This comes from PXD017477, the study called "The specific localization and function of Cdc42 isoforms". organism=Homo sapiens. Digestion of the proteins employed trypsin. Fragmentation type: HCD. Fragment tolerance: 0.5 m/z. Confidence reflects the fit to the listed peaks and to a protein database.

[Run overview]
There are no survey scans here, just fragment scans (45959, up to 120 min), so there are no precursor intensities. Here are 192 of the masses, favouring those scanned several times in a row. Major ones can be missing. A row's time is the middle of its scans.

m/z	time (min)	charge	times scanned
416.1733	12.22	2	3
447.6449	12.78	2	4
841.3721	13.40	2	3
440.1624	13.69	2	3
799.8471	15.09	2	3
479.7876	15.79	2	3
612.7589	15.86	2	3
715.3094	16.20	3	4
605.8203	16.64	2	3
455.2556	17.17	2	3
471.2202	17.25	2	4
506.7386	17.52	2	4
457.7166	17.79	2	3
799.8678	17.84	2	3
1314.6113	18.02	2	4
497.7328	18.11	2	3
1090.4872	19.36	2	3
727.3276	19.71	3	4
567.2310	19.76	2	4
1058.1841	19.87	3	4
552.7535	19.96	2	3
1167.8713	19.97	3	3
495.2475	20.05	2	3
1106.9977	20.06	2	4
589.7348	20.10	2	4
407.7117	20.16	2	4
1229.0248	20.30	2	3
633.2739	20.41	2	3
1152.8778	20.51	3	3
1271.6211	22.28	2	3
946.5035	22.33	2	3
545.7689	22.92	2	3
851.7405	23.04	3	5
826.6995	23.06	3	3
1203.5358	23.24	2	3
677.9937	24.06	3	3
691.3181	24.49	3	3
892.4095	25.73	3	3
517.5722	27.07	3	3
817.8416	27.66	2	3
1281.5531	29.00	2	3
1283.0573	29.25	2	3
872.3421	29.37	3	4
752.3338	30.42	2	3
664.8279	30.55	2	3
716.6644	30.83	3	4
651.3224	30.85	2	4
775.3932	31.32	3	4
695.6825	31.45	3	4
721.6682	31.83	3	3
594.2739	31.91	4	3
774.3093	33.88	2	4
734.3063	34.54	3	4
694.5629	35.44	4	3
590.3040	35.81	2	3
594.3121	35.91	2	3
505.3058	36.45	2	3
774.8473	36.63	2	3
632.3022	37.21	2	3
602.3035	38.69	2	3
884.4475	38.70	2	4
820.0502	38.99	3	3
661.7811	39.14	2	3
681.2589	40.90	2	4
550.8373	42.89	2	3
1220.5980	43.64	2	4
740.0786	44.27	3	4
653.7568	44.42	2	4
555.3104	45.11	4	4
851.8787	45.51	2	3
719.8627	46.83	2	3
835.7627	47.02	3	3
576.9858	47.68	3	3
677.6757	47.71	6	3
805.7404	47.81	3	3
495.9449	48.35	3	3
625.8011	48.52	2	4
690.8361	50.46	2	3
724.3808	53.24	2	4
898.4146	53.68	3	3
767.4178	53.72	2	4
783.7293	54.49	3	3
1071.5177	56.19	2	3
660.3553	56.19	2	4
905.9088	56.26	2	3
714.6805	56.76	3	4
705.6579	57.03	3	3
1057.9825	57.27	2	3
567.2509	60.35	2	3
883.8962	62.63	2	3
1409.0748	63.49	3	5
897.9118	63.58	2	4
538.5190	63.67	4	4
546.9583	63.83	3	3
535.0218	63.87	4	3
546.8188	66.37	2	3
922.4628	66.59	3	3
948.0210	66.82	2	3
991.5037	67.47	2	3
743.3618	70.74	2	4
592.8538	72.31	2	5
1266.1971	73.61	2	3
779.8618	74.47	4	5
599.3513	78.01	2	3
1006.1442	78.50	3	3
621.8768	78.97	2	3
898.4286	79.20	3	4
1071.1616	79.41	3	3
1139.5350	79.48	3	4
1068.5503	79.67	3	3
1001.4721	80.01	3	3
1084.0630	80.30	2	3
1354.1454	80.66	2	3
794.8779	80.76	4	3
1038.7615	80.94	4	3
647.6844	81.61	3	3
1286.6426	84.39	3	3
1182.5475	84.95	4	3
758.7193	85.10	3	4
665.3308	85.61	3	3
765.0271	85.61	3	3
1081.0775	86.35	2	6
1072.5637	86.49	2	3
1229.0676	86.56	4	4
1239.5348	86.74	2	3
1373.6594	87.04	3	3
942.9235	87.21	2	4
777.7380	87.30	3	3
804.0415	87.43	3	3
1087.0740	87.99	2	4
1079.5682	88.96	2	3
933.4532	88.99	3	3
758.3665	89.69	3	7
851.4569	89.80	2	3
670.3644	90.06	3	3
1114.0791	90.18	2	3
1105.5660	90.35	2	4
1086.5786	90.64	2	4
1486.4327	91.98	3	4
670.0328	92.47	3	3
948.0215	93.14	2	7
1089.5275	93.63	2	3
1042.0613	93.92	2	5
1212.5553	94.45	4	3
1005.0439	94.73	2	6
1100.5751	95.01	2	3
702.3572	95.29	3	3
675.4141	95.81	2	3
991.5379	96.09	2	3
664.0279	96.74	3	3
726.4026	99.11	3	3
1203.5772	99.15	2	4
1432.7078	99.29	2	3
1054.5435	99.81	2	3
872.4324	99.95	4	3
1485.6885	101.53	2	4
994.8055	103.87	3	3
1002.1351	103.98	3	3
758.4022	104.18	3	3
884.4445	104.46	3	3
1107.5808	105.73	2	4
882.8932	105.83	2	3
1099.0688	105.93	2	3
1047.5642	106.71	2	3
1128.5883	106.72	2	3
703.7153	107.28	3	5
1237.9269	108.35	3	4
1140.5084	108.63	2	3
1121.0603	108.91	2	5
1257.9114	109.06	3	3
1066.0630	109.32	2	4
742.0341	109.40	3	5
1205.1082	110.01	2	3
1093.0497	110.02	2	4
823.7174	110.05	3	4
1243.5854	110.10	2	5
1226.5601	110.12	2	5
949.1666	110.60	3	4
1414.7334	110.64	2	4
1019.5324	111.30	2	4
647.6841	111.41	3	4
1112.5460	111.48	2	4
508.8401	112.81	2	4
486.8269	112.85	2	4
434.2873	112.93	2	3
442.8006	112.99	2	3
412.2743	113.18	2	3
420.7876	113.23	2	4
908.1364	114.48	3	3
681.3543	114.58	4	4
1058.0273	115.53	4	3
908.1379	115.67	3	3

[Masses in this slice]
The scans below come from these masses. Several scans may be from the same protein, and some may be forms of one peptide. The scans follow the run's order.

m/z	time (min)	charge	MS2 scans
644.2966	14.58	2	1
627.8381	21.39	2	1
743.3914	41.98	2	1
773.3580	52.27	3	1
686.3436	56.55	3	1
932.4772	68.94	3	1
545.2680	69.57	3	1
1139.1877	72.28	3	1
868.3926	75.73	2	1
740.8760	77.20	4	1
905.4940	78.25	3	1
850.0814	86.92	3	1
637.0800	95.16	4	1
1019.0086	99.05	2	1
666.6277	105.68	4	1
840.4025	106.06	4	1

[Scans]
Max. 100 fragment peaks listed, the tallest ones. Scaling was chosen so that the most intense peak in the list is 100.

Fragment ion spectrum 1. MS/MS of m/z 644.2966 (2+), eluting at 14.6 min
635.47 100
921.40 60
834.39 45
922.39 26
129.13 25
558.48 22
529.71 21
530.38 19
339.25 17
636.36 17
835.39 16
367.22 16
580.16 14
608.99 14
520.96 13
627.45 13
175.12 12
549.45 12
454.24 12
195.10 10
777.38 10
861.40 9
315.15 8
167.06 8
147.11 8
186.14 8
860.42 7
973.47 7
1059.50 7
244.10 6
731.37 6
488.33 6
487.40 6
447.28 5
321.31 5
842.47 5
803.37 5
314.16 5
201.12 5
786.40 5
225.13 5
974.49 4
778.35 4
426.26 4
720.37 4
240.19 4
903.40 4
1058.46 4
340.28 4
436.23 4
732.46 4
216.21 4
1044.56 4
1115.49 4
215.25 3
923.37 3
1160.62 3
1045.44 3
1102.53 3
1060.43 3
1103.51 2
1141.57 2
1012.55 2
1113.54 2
Annotated peaks:
mz,ion
175.12,y1+
447.28,y4+
720.37,y7+
777.38,y8+
834.39,y9+
921.40,y10+
1058.46,y11+
529.71,y11++
1115.49,y12+
558.48,y12++
608.99,y13++
367.22,b4+
454.24,b5+
1113.54,b13+
903.40,y10-H2O+
520.96,y11-H2O++
549.45,y12-H2O++
436.23,b5-H2O+
339.25,a4+
426.26,a5+
635.47,prec-H2O++
778.35,y8+ isotope
835.39,y9+ isotope
922.39,y10+ isotope
Ranked matches:
* ATGHSGGGCISQGR (prob. 0.90)
Protein: Ketosamine-3-kinase (FN3KRP, Q9HA64)

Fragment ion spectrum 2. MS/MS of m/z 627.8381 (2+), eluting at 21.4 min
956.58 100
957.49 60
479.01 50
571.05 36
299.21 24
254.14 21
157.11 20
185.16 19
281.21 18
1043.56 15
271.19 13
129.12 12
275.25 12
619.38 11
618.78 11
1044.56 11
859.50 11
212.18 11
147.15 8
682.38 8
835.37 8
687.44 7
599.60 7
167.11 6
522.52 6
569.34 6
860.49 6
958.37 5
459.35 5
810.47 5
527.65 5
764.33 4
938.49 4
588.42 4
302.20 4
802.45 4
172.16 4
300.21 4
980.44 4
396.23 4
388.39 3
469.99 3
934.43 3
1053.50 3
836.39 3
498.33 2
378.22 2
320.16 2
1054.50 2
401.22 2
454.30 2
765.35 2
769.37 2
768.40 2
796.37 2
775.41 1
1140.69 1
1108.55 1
Annotated peaks:
mz,ion
147.15,y1+
275.25,y2+
388.39,y3+
571.05,y10++
454.30,b4+
569.34,b5+
682.38,b6+
810.47,b7+
980.44,b9+
1108.55,b10+
129.12,y1-H2O+
618.78,prec-H2O++
Ranked matches:
* LPQDDLQGIQK (prob. 0.99)
Protein: Matrix metalloproteinase-24 (MMP24, Q9Y5R2)

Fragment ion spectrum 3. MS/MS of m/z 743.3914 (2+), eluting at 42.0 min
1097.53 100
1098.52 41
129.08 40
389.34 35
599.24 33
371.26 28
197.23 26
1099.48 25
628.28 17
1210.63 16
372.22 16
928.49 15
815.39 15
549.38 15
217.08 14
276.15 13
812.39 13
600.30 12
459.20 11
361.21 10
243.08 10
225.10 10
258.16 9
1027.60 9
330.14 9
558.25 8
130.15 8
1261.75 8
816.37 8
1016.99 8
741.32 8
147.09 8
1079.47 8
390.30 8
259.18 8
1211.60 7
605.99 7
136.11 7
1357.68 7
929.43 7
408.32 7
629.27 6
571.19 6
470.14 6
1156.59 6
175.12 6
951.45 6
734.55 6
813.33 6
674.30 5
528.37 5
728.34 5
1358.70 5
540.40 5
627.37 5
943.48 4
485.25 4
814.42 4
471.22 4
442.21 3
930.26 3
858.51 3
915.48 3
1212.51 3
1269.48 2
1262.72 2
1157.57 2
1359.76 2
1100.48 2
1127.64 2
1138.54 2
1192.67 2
Annotated peaks:
mz,ion
147.09,y1+
408.32,y4+
571.19,y5+
628.28,y6+
741.32,y7+
812.39,y8+
943.48,y9+
1097.53,y11+
549.38,y11++
1210.63,y12+
605.99,y12++
1357.68,y13+
276.15,b2+
389.34,b3+
674.30,b6+
858.51,b8+
915.48,b9+
129.08,y1-H2O+
217.08,y2-NH3+
1079.47,y11-H2O+
1192.67,y12-H2O+
258.16,b2-H2O+
371.26,b3-H2O+
728.34,b7-NH3+
361.21,a3+
734.55,prec-H2O++
136.11,imm Y
390.30,b3+ isotope
629.27,y6+ isotope
813.33,y8+ isotope
1098.52,y11+ isotope
1211.60,y12+ isotope
1358.70,y13+ isotope
Ranked matches:
* KFLPGMAIGYSSSK (prob. 0.99)
Protein: Spermidine synthase (SRM, P19623)

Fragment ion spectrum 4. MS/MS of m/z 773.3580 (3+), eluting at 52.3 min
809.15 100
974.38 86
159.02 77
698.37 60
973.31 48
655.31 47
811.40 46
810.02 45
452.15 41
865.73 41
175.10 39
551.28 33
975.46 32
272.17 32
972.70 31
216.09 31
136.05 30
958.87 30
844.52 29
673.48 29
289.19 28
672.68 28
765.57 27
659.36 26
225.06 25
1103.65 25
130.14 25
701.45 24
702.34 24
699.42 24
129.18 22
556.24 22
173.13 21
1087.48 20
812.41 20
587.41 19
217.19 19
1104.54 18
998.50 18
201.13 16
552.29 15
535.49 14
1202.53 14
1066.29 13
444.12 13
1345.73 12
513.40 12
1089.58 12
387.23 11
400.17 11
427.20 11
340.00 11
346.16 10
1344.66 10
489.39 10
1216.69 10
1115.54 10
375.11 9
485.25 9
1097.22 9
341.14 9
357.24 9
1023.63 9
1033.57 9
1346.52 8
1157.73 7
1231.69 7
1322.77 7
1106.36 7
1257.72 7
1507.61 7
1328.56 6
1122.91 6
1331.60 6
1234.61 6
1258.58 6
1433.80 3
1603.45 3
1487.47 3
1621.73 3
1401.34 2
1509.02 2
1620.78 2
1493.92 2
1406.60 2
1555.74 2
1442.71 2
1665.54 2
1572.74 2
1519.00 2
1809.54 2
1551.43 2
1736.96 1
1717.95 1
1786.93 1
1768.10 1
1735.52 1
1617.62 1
Annotated peaks:
mz,ion
175.10,y1+
289.19,y3+
452.15,y4+
551.28,y5+
698.37,y6+
811.40,y7+
974.38,y8+
1103.65,y9+
1231.69,y10+
1345.73,y11+
673.48,y11++
225.06,b2+
427.20,b4+
556.24,b5+
655.31,b6+
973.31,b9+
1087.48,b10+
1344.66,b12+
672.68,b12++
1507.61,b13+
1620.78,b14+
1328.56,y11-NH3+
136.05,imm Y
552.29,y5+ isotope
699.42,y6+ isotope
812.41,y7+ isotope
975.46,y8+ isotope
1104.54,y9+ isotope
1621.73,b14+ isotope
Ranked matches:
* HSTTEVSCQNQEYLFVYGGR (prob. 0.90)
Protein: tRNA wybutosine-synthesizing protein 4 (LCMT2, O60294)

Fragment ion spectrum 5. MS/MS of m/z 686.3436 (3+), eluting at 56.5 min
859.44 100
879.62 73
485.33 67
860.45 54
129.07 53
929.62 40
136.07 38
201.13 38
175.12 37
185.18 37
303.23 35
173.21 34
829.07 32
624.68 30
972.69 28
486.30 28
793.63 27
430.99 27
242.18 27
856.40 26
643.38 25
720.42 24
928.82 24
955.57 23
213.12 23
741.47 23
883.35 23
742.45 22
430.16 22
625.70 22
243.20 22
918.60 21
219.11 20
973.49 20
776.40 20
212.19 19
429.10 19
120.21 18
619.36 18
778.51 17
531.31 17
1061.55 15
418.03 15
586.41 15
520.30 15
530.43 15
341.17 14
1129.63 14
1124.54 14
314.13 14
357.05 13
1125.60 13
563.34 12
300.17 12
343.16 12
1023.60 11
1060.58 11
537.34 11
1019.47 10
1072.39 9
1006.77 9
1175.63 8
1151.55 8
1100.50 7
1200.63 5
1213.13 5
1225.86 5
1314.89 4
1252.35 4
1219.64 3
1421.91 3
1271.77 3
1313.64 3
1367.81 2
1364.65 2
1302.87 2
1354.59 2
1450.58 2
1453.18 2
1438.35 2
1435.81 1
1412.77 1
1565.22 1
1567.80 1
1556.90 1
Annotated peaks:
mz,ion
175.12,y1+
520.30,y4+
619.36,y5+
720.42,y6+
883.35,y7+
793.63,y13++
829.07,y14++
879.62,y15++
928.82,y16++
201.13,b2+
300.17,b3+
173.21,a2+
972.69,y17++ or b9+
136.07,imm Y
Ranked matches:
* LSVTATRENMAYTVECLR (prob. 0.90)
Protein: Cytochrome b-c1 complex subunit 2, mitochondrial (UQCRC2, P22695)

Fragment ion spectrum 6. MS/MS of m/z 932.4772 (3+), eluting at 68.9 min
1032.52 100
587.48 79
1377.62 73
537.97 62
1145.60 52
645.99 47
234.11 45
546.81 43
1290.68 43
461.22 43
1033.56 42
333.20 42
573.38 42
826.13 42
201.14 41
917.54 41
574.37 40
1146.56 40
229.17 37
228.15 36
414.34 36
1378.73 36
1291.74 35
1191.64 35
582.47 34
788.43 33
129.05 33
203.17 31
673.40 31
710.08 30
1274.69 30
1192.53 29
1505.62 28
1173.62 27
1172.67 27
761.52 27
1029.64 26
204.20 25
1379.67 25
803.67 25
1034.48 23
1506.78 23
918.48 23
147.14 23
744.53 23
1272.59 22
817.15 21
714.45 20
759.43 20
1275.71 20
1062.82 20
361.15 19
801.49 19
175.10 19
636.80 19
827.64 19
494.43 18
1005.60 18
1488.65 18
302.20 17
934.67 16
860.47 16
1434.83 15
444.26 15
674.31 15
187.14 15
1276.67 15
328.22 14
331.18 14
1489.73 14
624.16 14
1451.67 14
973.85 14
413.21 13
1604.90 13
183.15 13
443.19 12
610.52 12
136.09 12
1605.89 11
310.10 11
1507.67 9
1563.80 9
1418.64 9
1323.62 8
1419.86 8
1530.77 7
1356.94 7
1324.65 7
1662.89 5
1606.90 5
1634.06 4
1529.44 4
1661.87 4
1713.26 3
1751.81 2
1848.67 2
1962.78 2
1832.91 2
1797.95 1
Annotated peaks:
mz,ion
147.14,y1+
234.11,y2+
333.20,y3+
461.22,y4+
574.37,y5+
673.40,y6+
788.43,y7+
917.54,y8+
1032.52,y9+
1145.60,y10+
573.38,y10++
1274.69,y11+
1377.62,y12+
1505.62,y13+
1604.90,y14+
229.17,b2+
328.22,b3+
1005.60,b9+
546.81,b10++
1191.64,b11+
1290.68,b12+
645.99,b12++
1418.64,b13+
710.08,b13++
761.52,b14++
826.13,b15++
129.05,y1-H2O+
443.19,y4-H2O+
444.26,y4-NH3+
1488.65,y13-NH3+
744.53,y13-H2O++
310.10,b3-H2O+
759.43,b7-H2O+
1173.62,b11-H2O+
636.80,b12-H2O++
817.15,b15-H2O++
1272.59,b23-H2O++
201.14,a2+
674.31,y6+ isotope
918.48,y8+ isotope
1033.56,y9+ isotope
1146.56,y10+ isotope
1192.53,b11+ isotope
1275.71,y11+ isotope
1291.74,b12+ isotope
1378.73,y12+ isotope
1489.73,y13-NH3+ isotope
1506.78,y13+ isotope
1605.89,y14+ isotope
Ranked matches:
* EVVKHPSVESVVQCEIDEDVIQVSK (prob. 0.90)
Protein: Spermidine synthase (SRM, P19623)

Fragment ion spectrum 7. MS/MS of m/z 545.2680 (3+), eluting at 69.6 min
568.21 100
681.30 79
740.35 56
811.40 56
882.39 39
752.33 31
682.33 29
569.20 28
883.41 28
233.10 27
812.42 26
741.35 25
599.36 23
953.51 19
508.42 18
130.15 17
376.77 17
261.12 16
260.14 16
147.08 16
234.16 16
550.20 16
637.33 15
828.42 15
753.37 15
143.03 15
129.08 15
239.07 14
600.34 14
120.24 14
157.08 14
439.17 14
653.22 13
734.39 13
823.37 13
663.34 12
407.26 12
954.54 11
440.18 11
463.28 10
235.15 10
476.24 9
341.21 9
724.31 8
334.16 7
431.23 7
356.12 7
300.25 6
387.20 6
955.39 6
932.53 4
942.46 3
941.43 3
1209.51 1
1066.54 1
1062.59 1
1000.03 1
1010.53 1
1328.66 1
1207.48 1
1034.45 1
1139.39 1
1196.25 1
Annotated peaks:
mz,ion
147.08,y1+
260.14,y2+
407.26,y3+
508.42,y4+
637.33,y5+
740.35,y6+
811.40,y7+
882.39,y8+
953.51,y9+
1066.54,y10+
239.07,b2+
439.17,b4+
568.21,b5+
681.30,b6+
341.21,b6++
752.33,b7+
376.77,b7++
823.37,b8+
129.08,y1-H2O+
130.15,y1-NH3+
550.20,b5-H2O+
663.34,b6-H2O+
569.20,b5+ isotope
682.33,b6+ isotope
741.35,y6+ isotope
753.37,b7+ isotope
812.42,y7+ isotope
883.41,y8+ isotope
954.54,y9+ isotope
Ranked matches:
* HTEAEIAAACETFLK (prob. 0.90)
Protein: Alpha-ketoglutarate-dependent dioxygenase FTO (FTO, Q9C0B1)

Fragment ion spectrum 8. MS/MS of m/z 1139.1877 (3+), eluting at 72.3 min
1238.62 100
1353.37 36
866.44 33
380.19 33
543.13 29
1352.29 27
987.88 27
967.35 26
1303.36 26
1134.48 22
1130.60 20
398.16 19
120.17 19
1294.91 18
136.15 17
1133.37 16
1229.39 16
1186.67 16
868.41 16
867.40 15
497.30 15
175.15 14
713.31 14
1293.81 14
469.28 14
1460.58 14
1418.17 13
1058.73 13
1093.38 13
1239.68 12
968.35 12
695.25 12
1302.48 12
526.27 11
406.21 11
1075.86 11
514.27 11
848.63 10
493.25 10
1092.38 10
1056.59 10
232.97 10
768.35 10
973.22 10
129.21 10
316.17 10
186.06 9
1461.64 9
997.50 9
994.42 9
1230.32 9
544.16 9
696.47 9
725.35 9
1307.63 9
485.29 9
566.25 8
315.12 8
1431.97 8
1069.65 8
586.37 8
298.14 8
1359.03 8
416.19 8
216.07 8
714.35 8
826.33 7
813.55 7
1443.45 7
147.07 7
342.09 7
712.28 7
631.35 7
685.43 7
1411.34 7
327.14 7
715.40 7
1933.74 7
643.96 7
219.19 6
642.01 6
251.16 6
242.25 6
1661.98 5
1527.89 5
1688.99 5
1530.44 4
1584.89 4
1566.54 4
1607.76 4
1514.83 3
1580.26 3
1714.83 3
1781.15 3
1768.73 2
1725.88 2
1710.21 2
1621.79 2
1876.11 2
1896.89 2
Annotated peaks:
mz,ion
147.07,y1+
175.15,y3++
406.21,y4+
493.25,y5+
866.44,y8+
994.42,y9+
1307.63,y12+
1607.76,y15+
967.35,y18++
1302.48,y24++
1352.29,y25++
1460.58,y27++
251.16,b2+
398.16,b3+
497.30,b4+
713.31,b6+
129.21,y1-H2O+
1293.81,y24-H2O++
380.19,b3-H2O+
566.25,b5-H2O+
695.25,b6-H2O+
1134.48,b10-H2O+
469.28,a4+
1133.37,prec-H2O+++
120.17,imm F
136.15,imm Y
714.35,b6+ isotope
867.40,y8+ isotope
Ranked matches:
* YSFVSEVEPNDTDPLDSNVANQKPFESGSDK (prob. 0.99)
Protein: Breast cancer type 2 susceptibility protein (BRCA2, P51587)

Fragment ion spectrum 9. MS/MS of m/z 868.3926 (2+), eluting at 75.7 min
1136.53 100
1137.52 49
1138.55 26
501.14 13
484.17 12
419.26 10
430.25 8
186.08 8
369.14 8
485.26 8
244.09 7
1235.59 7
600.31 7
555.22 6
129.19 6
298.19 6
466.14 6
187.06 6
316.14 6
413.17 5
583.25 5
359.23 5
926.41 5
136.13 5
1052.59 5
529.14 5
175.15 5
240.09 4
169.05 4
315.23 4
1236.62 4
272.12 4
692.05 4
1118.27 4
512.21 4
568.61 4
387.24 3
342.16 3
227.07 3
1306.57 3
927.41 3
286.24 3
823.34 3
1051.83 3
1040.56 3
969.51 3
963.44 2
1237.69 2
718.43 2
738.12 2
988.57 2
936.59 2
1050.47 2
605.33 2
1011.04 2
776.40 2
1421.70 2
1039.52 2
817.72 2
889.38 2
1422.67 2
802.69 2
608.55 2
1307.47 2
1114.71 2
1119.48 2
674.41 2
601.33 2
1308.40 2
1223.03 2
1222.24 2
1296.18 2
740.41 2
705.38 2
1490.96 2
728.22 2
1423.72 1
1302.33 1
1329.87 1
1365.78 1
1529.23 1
Annotated peaks:
mz,ion
175.15,y1+
272.12,y2+
419.26,y3+
605.33,y5+
823.34,y7+
926.41,y8+
1039.52,y9+
1136.53,y10+
1235.59,y11+
1306.57,y12+
1421.70,y13+
186.08,b2+
315.23,b3+
430.25,b4+
501.14,b5+
600.31,b6+
169.05,b2-NH3+
298.19,b3-NH3+
413.17,b4-NH3+
484.17,b5-NH3+
583.25,b6-NH3+
601.33,b6+ isotope
927.41,y8+ isotope
1137.52,y10+ isotope
1236.62,y11+ isotope
1307.47,y12+ isotope
1422.67,y13+ isotope
Ranked matches:
* ANEDAVPLCMSADFPR (prob. 0.90)
Protein: Alpha-ketoglutarate-dependent dioxygenase FTO (FTO, Q9C0B1)

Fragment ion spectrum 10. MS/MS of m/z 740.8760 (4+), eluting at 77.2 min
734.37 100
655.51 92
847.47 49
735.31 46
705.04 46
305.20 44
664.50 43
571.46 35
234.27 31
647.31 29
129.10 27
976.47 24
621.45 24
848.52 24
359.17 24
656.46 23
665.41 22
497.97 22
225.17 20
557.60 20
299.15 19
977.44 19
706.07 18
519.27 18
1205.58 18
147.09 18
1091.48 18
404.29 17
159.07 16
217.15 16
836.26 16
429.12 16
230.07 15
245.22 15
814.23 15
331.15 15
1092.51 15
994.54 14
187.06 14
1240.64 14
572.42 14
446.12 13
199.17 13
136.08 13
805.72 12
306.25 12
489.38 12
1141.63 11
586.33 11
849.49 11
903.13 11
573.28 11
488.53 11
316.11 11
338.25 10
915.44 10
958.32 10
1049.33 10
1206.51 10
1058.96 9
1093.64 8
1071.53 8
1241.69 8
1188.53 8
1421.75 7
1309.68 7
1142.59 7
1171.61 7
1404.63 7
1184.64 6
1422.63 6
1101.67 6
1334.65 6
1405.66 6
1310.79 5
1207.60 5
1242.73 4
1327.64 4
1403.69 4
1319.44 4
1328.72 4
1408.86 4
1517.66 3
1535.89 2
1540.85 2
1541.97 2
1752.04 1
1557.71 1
Annotated peaks:
mz,ion
147.09,y1+
234.27,y2+
305.20,y3+
404.29,y4+
519.27,y5+
647.31,y6+
734.37,y7+
847.47,y8+
976.47,y9+
1091.48,y10+
1205.58,y11+
1334.65,y12+
1421.75,y13+
225.17,b2+
338.25,b3+
994.54,b9+
497.97,b9++
1141.63,b10+
571.46,b10++
1240.64,b11+
1327.64,b12+
664.50,b12++
814.23,b15++
586.33,b16+++
129.10,y1-H2O+
217.15,y2-NH3+
1188.53,y11-NH3+
1403.69,y13-H2O+
1404.63,y13-NH3+
1517.66,y14-NH3+
1309.68,b12-H2O+
655.51,b12-H2O++
1408.86,b13-H2O+
705.04,b13-H2O++
735.31,y7+ isotope
848.52,y8+ isotope
977.44,y9+ isotope
1092.51,y10+ isotope
1142.59,b10+ isotope
1206.51,y11+ isotope
1241.69,b11+ isotope
1310.79,b12-H2O+ isotope
1405.66,y13-NH3+ isotope
1422.63,y13+ isotope
Ranked matches:
* SHLKEIQSAFVSVLSENDELSQDVASK (prob. 0.99)
Protein: Proteasome adapter and scaffold protein ECM29 (ECPAS, Q5VYK3)

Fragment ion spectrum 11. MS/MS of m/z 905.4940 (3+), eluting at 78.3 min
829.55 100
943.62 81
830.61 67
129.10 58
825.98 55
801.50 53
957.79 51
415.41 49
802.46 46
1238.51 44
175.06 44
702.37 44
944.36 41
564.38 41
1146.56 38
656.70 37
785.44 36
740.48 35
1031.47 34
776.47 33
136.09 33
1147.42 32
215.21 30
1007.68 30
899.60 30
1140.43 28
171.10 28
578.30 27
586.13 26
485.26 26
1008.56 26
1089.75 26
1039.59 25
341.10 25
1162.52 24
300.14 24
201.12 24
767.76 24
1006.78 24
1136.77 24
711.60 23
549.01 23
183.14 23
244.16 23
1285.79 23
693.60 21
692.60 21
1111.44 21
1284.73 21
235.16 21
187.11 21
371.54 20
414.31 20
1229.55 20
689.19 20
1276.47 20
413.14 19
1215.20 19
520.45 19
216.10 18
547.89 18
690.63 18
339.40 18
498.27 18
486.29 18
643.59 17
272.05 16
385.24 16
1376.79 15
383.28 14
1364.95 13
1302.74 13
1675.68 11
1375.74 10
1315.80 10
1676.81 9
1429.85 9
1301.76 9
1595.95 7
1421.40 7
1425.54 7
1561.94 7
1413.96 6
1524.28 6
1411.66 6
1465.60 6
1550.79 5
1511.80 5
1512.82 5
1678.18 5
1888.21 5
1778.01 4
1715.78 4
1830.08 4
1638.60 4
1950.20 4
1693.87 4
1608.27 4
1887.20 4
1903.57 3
Annotated peaks:
mz,ion
175.06,y1+
702.37,y5+
801.50,y6+
1031.47,y8+
1146.56,y9+
1375.74,y11+
1561.94,y12+
1675.68,y14+
943.62,y16++
692.60,b6+
829.55,b7+
415.41,b7++
1039.59,b9+
520.45,b9++
549.01,b10++
957.79,b17++
129.10,a1+
776.47,b14-H2O++ or b14-NH3++
785.44,b14++ or b21+++
899.60,prec-H2O+++
830.61,b7+ isotope
1147.42,y9+ isotope
1676.81,y14+ isotope
Ranked matches:
* RPVLLLHPLGGWTKDDDVPLMWR (prob. 0.99)
Protein: Bifunctional 3'-phosphoadenosine 5'-phosphosulfate synthase 1 (PAPSS1, O43252)

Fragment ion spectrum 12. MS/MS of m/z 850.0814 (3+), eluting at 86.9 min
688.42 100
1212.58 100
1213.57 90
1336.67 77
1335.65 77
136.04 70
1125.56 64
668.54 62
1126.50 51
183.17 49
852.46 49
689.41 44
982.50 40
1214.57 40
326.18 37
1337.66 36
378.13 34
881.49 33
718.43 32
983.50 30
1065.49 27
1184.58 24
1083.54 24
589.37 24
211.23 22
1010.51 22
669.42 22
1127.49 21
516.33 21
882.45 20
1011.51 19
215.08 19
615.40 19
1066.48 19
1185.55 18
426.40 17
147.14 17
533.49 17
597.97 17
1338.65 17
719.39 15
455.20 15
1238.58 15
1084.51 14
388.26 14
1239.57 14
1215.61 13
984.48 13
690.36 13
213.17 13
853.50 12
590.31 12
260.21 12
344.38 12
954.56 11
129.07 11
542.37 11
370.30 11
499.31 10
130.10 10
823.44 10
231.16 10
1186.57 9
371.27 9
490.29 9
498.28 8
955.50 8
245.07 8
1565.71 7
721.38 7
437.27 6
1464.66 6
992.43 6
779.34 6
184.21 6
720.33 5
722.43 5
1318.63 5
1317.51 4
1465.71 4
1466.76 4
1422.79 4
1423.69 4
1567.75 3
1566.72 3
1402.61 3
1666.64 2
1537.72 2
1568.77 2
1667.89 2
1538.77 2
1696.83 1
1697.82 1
Annotated peaks:
mz,ion
147.14,y1+
378.13,y6++
499.31,y8++
1212.58,y10+
721.38,y12++
1538.77,y13+
589.37,y15+++
231.16,b2+
1010.51,b9+
1336.67,b12+
668.54,b12++
1464.66,b13+
954.56,b17++
129.07,y1-H2O+
213.17,b2-H2O+
992.43,b9-H2O+
1318.63,b12-H2O+
136.04,imm Y
1213.57,y10+ isotope
1337.66,b12+ isotope
1465.71,b13+ isotope
Ranked matches:
* TETYDSSLIPQTQSKNNLSFM(ox)K (prob. 0.50)
Protein: Leucine-rich repeat-containing protein 53 (LRRC53, A6NM62), if the peptide is right

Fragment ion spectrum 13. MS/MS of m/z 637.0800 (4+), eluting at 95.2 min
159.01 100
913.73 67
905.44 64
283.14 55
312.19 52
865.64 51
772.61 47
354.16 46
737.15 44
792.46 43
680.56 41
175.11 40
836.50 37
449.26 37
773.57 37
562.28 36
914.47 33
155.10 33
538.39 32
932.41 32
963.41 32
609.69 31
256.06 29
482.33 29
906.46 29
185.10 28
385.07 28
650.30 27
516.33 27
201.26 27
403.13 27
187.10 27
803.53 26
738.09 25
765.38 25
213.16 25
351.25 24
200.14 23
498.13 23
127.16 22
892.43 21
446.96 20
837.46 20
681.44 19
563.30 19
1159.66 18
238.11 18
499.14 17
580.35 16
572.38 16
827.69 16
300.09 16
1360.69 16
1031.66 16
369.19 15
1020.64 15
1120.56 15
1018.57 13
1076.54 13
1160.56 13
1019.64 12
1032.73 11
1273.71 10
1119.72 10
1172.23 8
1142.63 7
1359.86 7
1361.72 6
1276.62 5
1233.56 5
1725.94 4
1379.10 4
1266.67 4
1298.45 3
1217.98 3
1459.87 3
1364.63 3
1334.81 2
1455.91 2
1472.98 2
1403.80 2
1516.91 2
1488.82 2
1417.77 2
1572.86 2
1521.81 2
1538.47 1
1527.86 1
Annotated peaks:
mz,ion
175.11,y1+
312.19,y2+
449.26,y3+
562.28,y4+
803.53,y6+
932.41,y7+
1031.66,y8+
1159.66,y9+
580.35,y9++
1359.86,y11+
680.56,y11++
1472.98,y12+
737.15,y12++
772.61,y13++
836.50,y14++
913.73,y16++
609.69,y16+++
1273.71,b12+
914.47,y7-H2O+
1142.63,y9-NH3+
1455.91,y12-NH3+
827.69,y14-H2O++
213.16,b2-H2O+
403.13,b4-H2O+
1725.94,b16-NH3+
516.33,y8++ or b5-H2O+
159.01,imm W
1032.73,y8+ isotope
1160.56,y9+ isotope
Ranked matches:
* ETCSLWPGQALSLQVEQLLHHR (prob. 0.90)
Protein: Spermidine synthase (SRM, P19623)

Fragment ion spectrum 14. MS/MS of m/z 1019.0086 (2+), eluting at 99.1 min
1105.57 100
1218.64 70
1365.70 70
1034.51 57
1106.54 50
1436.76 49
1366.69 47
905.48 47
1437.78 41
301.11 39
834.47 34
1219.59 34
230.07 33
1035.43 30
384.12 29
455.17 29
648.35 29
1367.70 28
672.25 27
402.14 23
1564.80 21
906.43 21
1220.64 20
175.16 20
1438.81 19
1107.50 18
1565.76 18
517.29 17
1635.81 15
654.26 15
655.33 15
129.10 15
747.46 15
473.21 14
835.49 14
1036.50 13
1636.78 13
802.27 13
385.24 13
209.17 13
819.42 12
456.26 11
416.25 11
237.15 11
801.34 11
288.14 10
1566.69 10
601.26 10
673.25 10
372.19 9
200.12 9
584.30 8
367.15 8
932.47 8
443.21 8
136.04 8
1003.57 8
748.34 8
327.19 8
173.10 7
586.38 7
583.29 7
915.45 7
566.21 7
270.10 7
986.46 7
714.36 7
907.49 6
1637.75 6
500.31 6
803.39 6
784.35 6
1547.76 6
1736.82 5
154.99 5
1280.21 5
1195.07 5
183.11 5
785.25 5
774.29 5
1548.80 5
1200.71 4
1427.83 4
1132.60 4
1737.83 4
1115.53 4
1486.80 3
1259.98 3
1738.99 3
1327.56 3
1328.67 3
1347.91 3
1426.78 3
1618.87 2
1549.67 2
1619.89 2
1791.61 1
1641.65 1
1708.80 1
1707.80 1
Annotated peaks:
mz,ion
175.16,y1+
288.14,y2+
416.25,y3+
517.29,y4+
648.35,y5+
747.46,y6+
834.47,y7+
905.48,y8+
1034.51,y9+
1105.57,y10+
1218.64,y11+
1365.70,y12+
1436.76,y13+
1564.80,y14+
1635.81,y15+
1736.82,y16+
230.07,b2+
301.11,b3+
402.14,b4+
473.21,b5+
601.26,b6+
672.25,b7+
819.42,b8+
932.47,b9+
1003.57,b10+
1132.60,b11+
270.10,y2-H2O+
500.31,y4-NH3+
1200.71,y11-H2O+
1547.76,y14-NH3+
1618.87,y15-NH3+
384.12,b4-H2O+
455.17,b5-H2O+
583.29,b6-H2O+
584.30,b6-NH3+
654.26,b7-H2O+
801.34,b8-H2O+
802.27,b8-NH3+
915.45,b9-NH3+
986.46,b10-NH3+
1115.53,b11-NH3+
673.25,b7+ isotope
748.34,y6+ isotope
803.39,b8-NH3+ isotope
835.49,y7+ isotope
906.43,y8+ isotope
1035.43,y9+ isotope
1106.54,y10+ isotope
1219.59,y11+ isotope
1366.69,y12+ isotope
1437.78,y13+ isotope
1548.80,y14-NH3+ isotope
1565.76,y14+ isotope
1619.89,y15-NH3+ isotope
1636.78,y15+ isotope
1737.83,y16+ isotope
Ranked matches:
* NDATAQAFLAEASVMTQLR (prob. 0.99)
Protein: Tyrosine-protein kinase CSK (CSK, P41240)

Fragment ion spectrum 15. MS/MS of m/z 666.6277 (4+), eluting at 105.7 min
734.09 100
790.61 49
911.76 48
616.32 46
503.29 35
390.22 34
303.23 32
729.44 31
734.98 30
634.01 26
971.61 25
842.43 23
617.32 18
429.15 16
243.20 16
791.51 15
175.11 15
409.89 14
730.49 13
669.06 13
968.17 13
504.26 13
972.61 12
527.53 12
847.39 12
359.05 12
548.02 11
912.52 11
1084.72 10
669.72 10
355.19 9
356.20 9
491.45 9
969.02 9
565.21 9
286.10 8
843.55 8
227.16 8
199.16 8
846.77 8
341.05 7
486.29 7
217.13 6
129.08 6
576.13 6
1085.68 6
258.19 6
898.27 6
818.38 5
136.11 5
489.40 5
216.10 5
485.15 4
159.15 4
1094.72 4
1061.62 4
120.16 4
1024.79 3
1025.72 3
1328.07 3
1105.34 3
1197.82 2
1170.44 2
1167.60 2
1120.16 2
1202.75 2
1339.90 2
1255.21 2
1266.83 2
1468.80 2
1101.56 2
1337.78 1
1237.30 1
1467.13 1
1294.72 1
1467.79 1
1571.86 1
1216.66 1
Annotated peaks:
mz,ion
175.11,y1+
303.23,y3+
390.22,y4+
503.29,y5+
616.32,y6+
729.44,y7+
971.61,y9+
1084.72,y10+
1197.82,y11+
258.19,b2+
355.19,b3+
818.38,b8+
409.89,b8++
491.45,b9++
1094.72,b10+
548.02,b10++
634.01,b12++
1337.78,b13+
669.72,b13++
734.09,b14++
790.61,b15++
527.53,b15+++
847.39,b16++
565.21,b16+++
911.76,b17++
968.17,b18++
1024.79,b19++
286.10,y3-NH3+
129.08,a1+
842.43,y8+ or y16++
136.11,imm Y
504.26,y5+ isotope
617.32,y6+ isotope
730.49,y7+ isotope
972.61,y9+ isotope
1085.68,y10+ isotope
Ranked matches:
* RTPLHAAAYLGDAEIIELLILSGAR (prob. 0.99)
Protein: Serine/threonine-protein phosphatase 6 regulatory ankyrin repeat subunit A (ANKRD28, O15084)

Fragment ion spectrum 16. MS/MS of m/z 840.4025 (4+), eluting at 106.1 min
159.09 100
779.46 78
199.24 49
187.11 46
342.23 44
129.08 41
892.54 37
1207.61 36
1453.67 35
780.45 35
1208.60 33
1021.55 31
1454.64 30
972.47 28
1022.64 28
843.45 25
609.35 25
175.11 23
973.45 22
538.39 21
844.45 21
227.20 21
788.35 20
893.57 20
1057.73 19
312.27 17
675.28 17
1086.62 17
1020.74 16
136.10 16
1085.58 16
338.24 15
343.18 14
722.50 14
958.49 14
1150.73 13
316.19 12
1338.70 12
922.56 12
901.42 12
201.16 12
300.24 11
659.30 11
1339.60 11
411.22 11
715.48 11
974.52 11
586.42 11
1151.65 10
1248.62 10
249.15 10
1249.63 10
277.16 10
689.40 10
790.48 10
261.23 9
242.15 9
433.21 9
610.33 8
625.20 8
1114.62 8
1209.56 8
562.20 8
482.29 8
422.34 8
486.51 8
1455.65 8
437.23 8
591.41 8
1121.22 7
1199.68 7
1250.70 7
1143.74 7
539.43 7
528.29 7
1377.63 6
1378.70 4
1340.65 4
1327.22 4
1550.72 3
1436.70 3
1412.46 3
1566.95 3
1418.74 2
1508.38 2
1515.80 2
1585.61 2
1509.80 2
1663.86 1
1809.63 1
Annotated peaks:
mz,ion
175.11,y1+
312.27,y2+
411.22,y3+
843.45,y7+
422.34,y7++
972.47,y8+
1085.58,y9+
1248.62,y10+
1377.63,y11+
689.40,y11++
790.48,y13++
1020.74,y27+++
187.11,b2+
300.24,b3+
159.09,a2+
958.49,a10+
136.10,imm Y
973.45,y8+ isotope
1249.63,y10+ isotope
1378.70,y11+ isotope
Ranked matches:
* SVLGGDCLLKFSLDVCEAMEYLEGNNFVHR (prob. 0.90)
Protein: Tyrosine-protein kinase CSK (CSK, P41240)

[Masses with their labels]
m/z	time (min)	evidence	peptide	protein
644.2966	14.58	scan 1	ATGHSGGGCISQGR	FN3KRP
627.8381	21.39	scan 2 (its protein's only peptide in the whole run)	LPQDDLQGIQK	MMP24 (rests on one peptide)
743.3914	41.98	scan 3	KFLPGMAIGYSSSK	SRM
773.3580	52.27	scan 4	HSTTEVSCQNQEYLFVYGGR	LCMT2
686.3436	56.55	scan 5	LSVTATRENMAYTVECLR	UQCRC2
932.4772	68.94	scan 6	EVVKHPSVESVVQCEIDEDVIQVSK	SRM
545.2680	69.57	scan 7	HTEAEIAAACETFLK	FTO
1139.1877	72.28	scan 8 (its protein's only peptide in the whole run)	YSFVSEVEPNDTDPLDSNVANQKPFESGSDK	BRCA2 (rests on one peptide)
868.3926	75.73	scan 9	ANEDAVPLCMSADFPR	FTO
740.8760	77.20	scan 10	SHLKEIQSAFVSVLSENDELSQDVASK	ECPAS
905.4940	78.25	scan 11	RPVLLLHPLGGWTKDDDVPLMWR	PAPSS1
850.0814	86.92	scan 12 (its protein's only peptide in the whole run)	TETYDSSLIPQTQSKNNLSFM(ox)K (only a guess)	LRRC53, if the peptide is right (rests on one peptide)
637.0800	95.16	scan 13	ETCSLWPGQALSLQVEQLLHHR	SRM
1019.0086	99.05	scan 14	NDATAQAFLAEASVMTQLR	CSK
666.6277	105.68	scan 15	RTPLHAAAYLGDAEIIELLILSGAR	ANKRD28
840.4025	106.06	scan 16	SVLGGDCLLKFSLDVCEAMEYLEGNNFVHR	CSK

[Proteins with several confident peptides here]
- Scans 3, 6 and 13: 3 peptides of Spermidine synthase (SRM, P19623). These scans cover residues 23-44 and 110-148 of its 302 residues.
- Scans 7 and 9: 2 peptides of Alpha-ketoglutarate-dependent dioxygenase FTO (FTO, Q9C0B1). These scans cover residues 127-141 and 163-178 of its 505 residues.
- Scans 14 and 16: 2 peptides of Tyrosine-protein kinase CSK (CSK, P41240). These scans cover residues 226-244 and 284-313 of its 450 residues.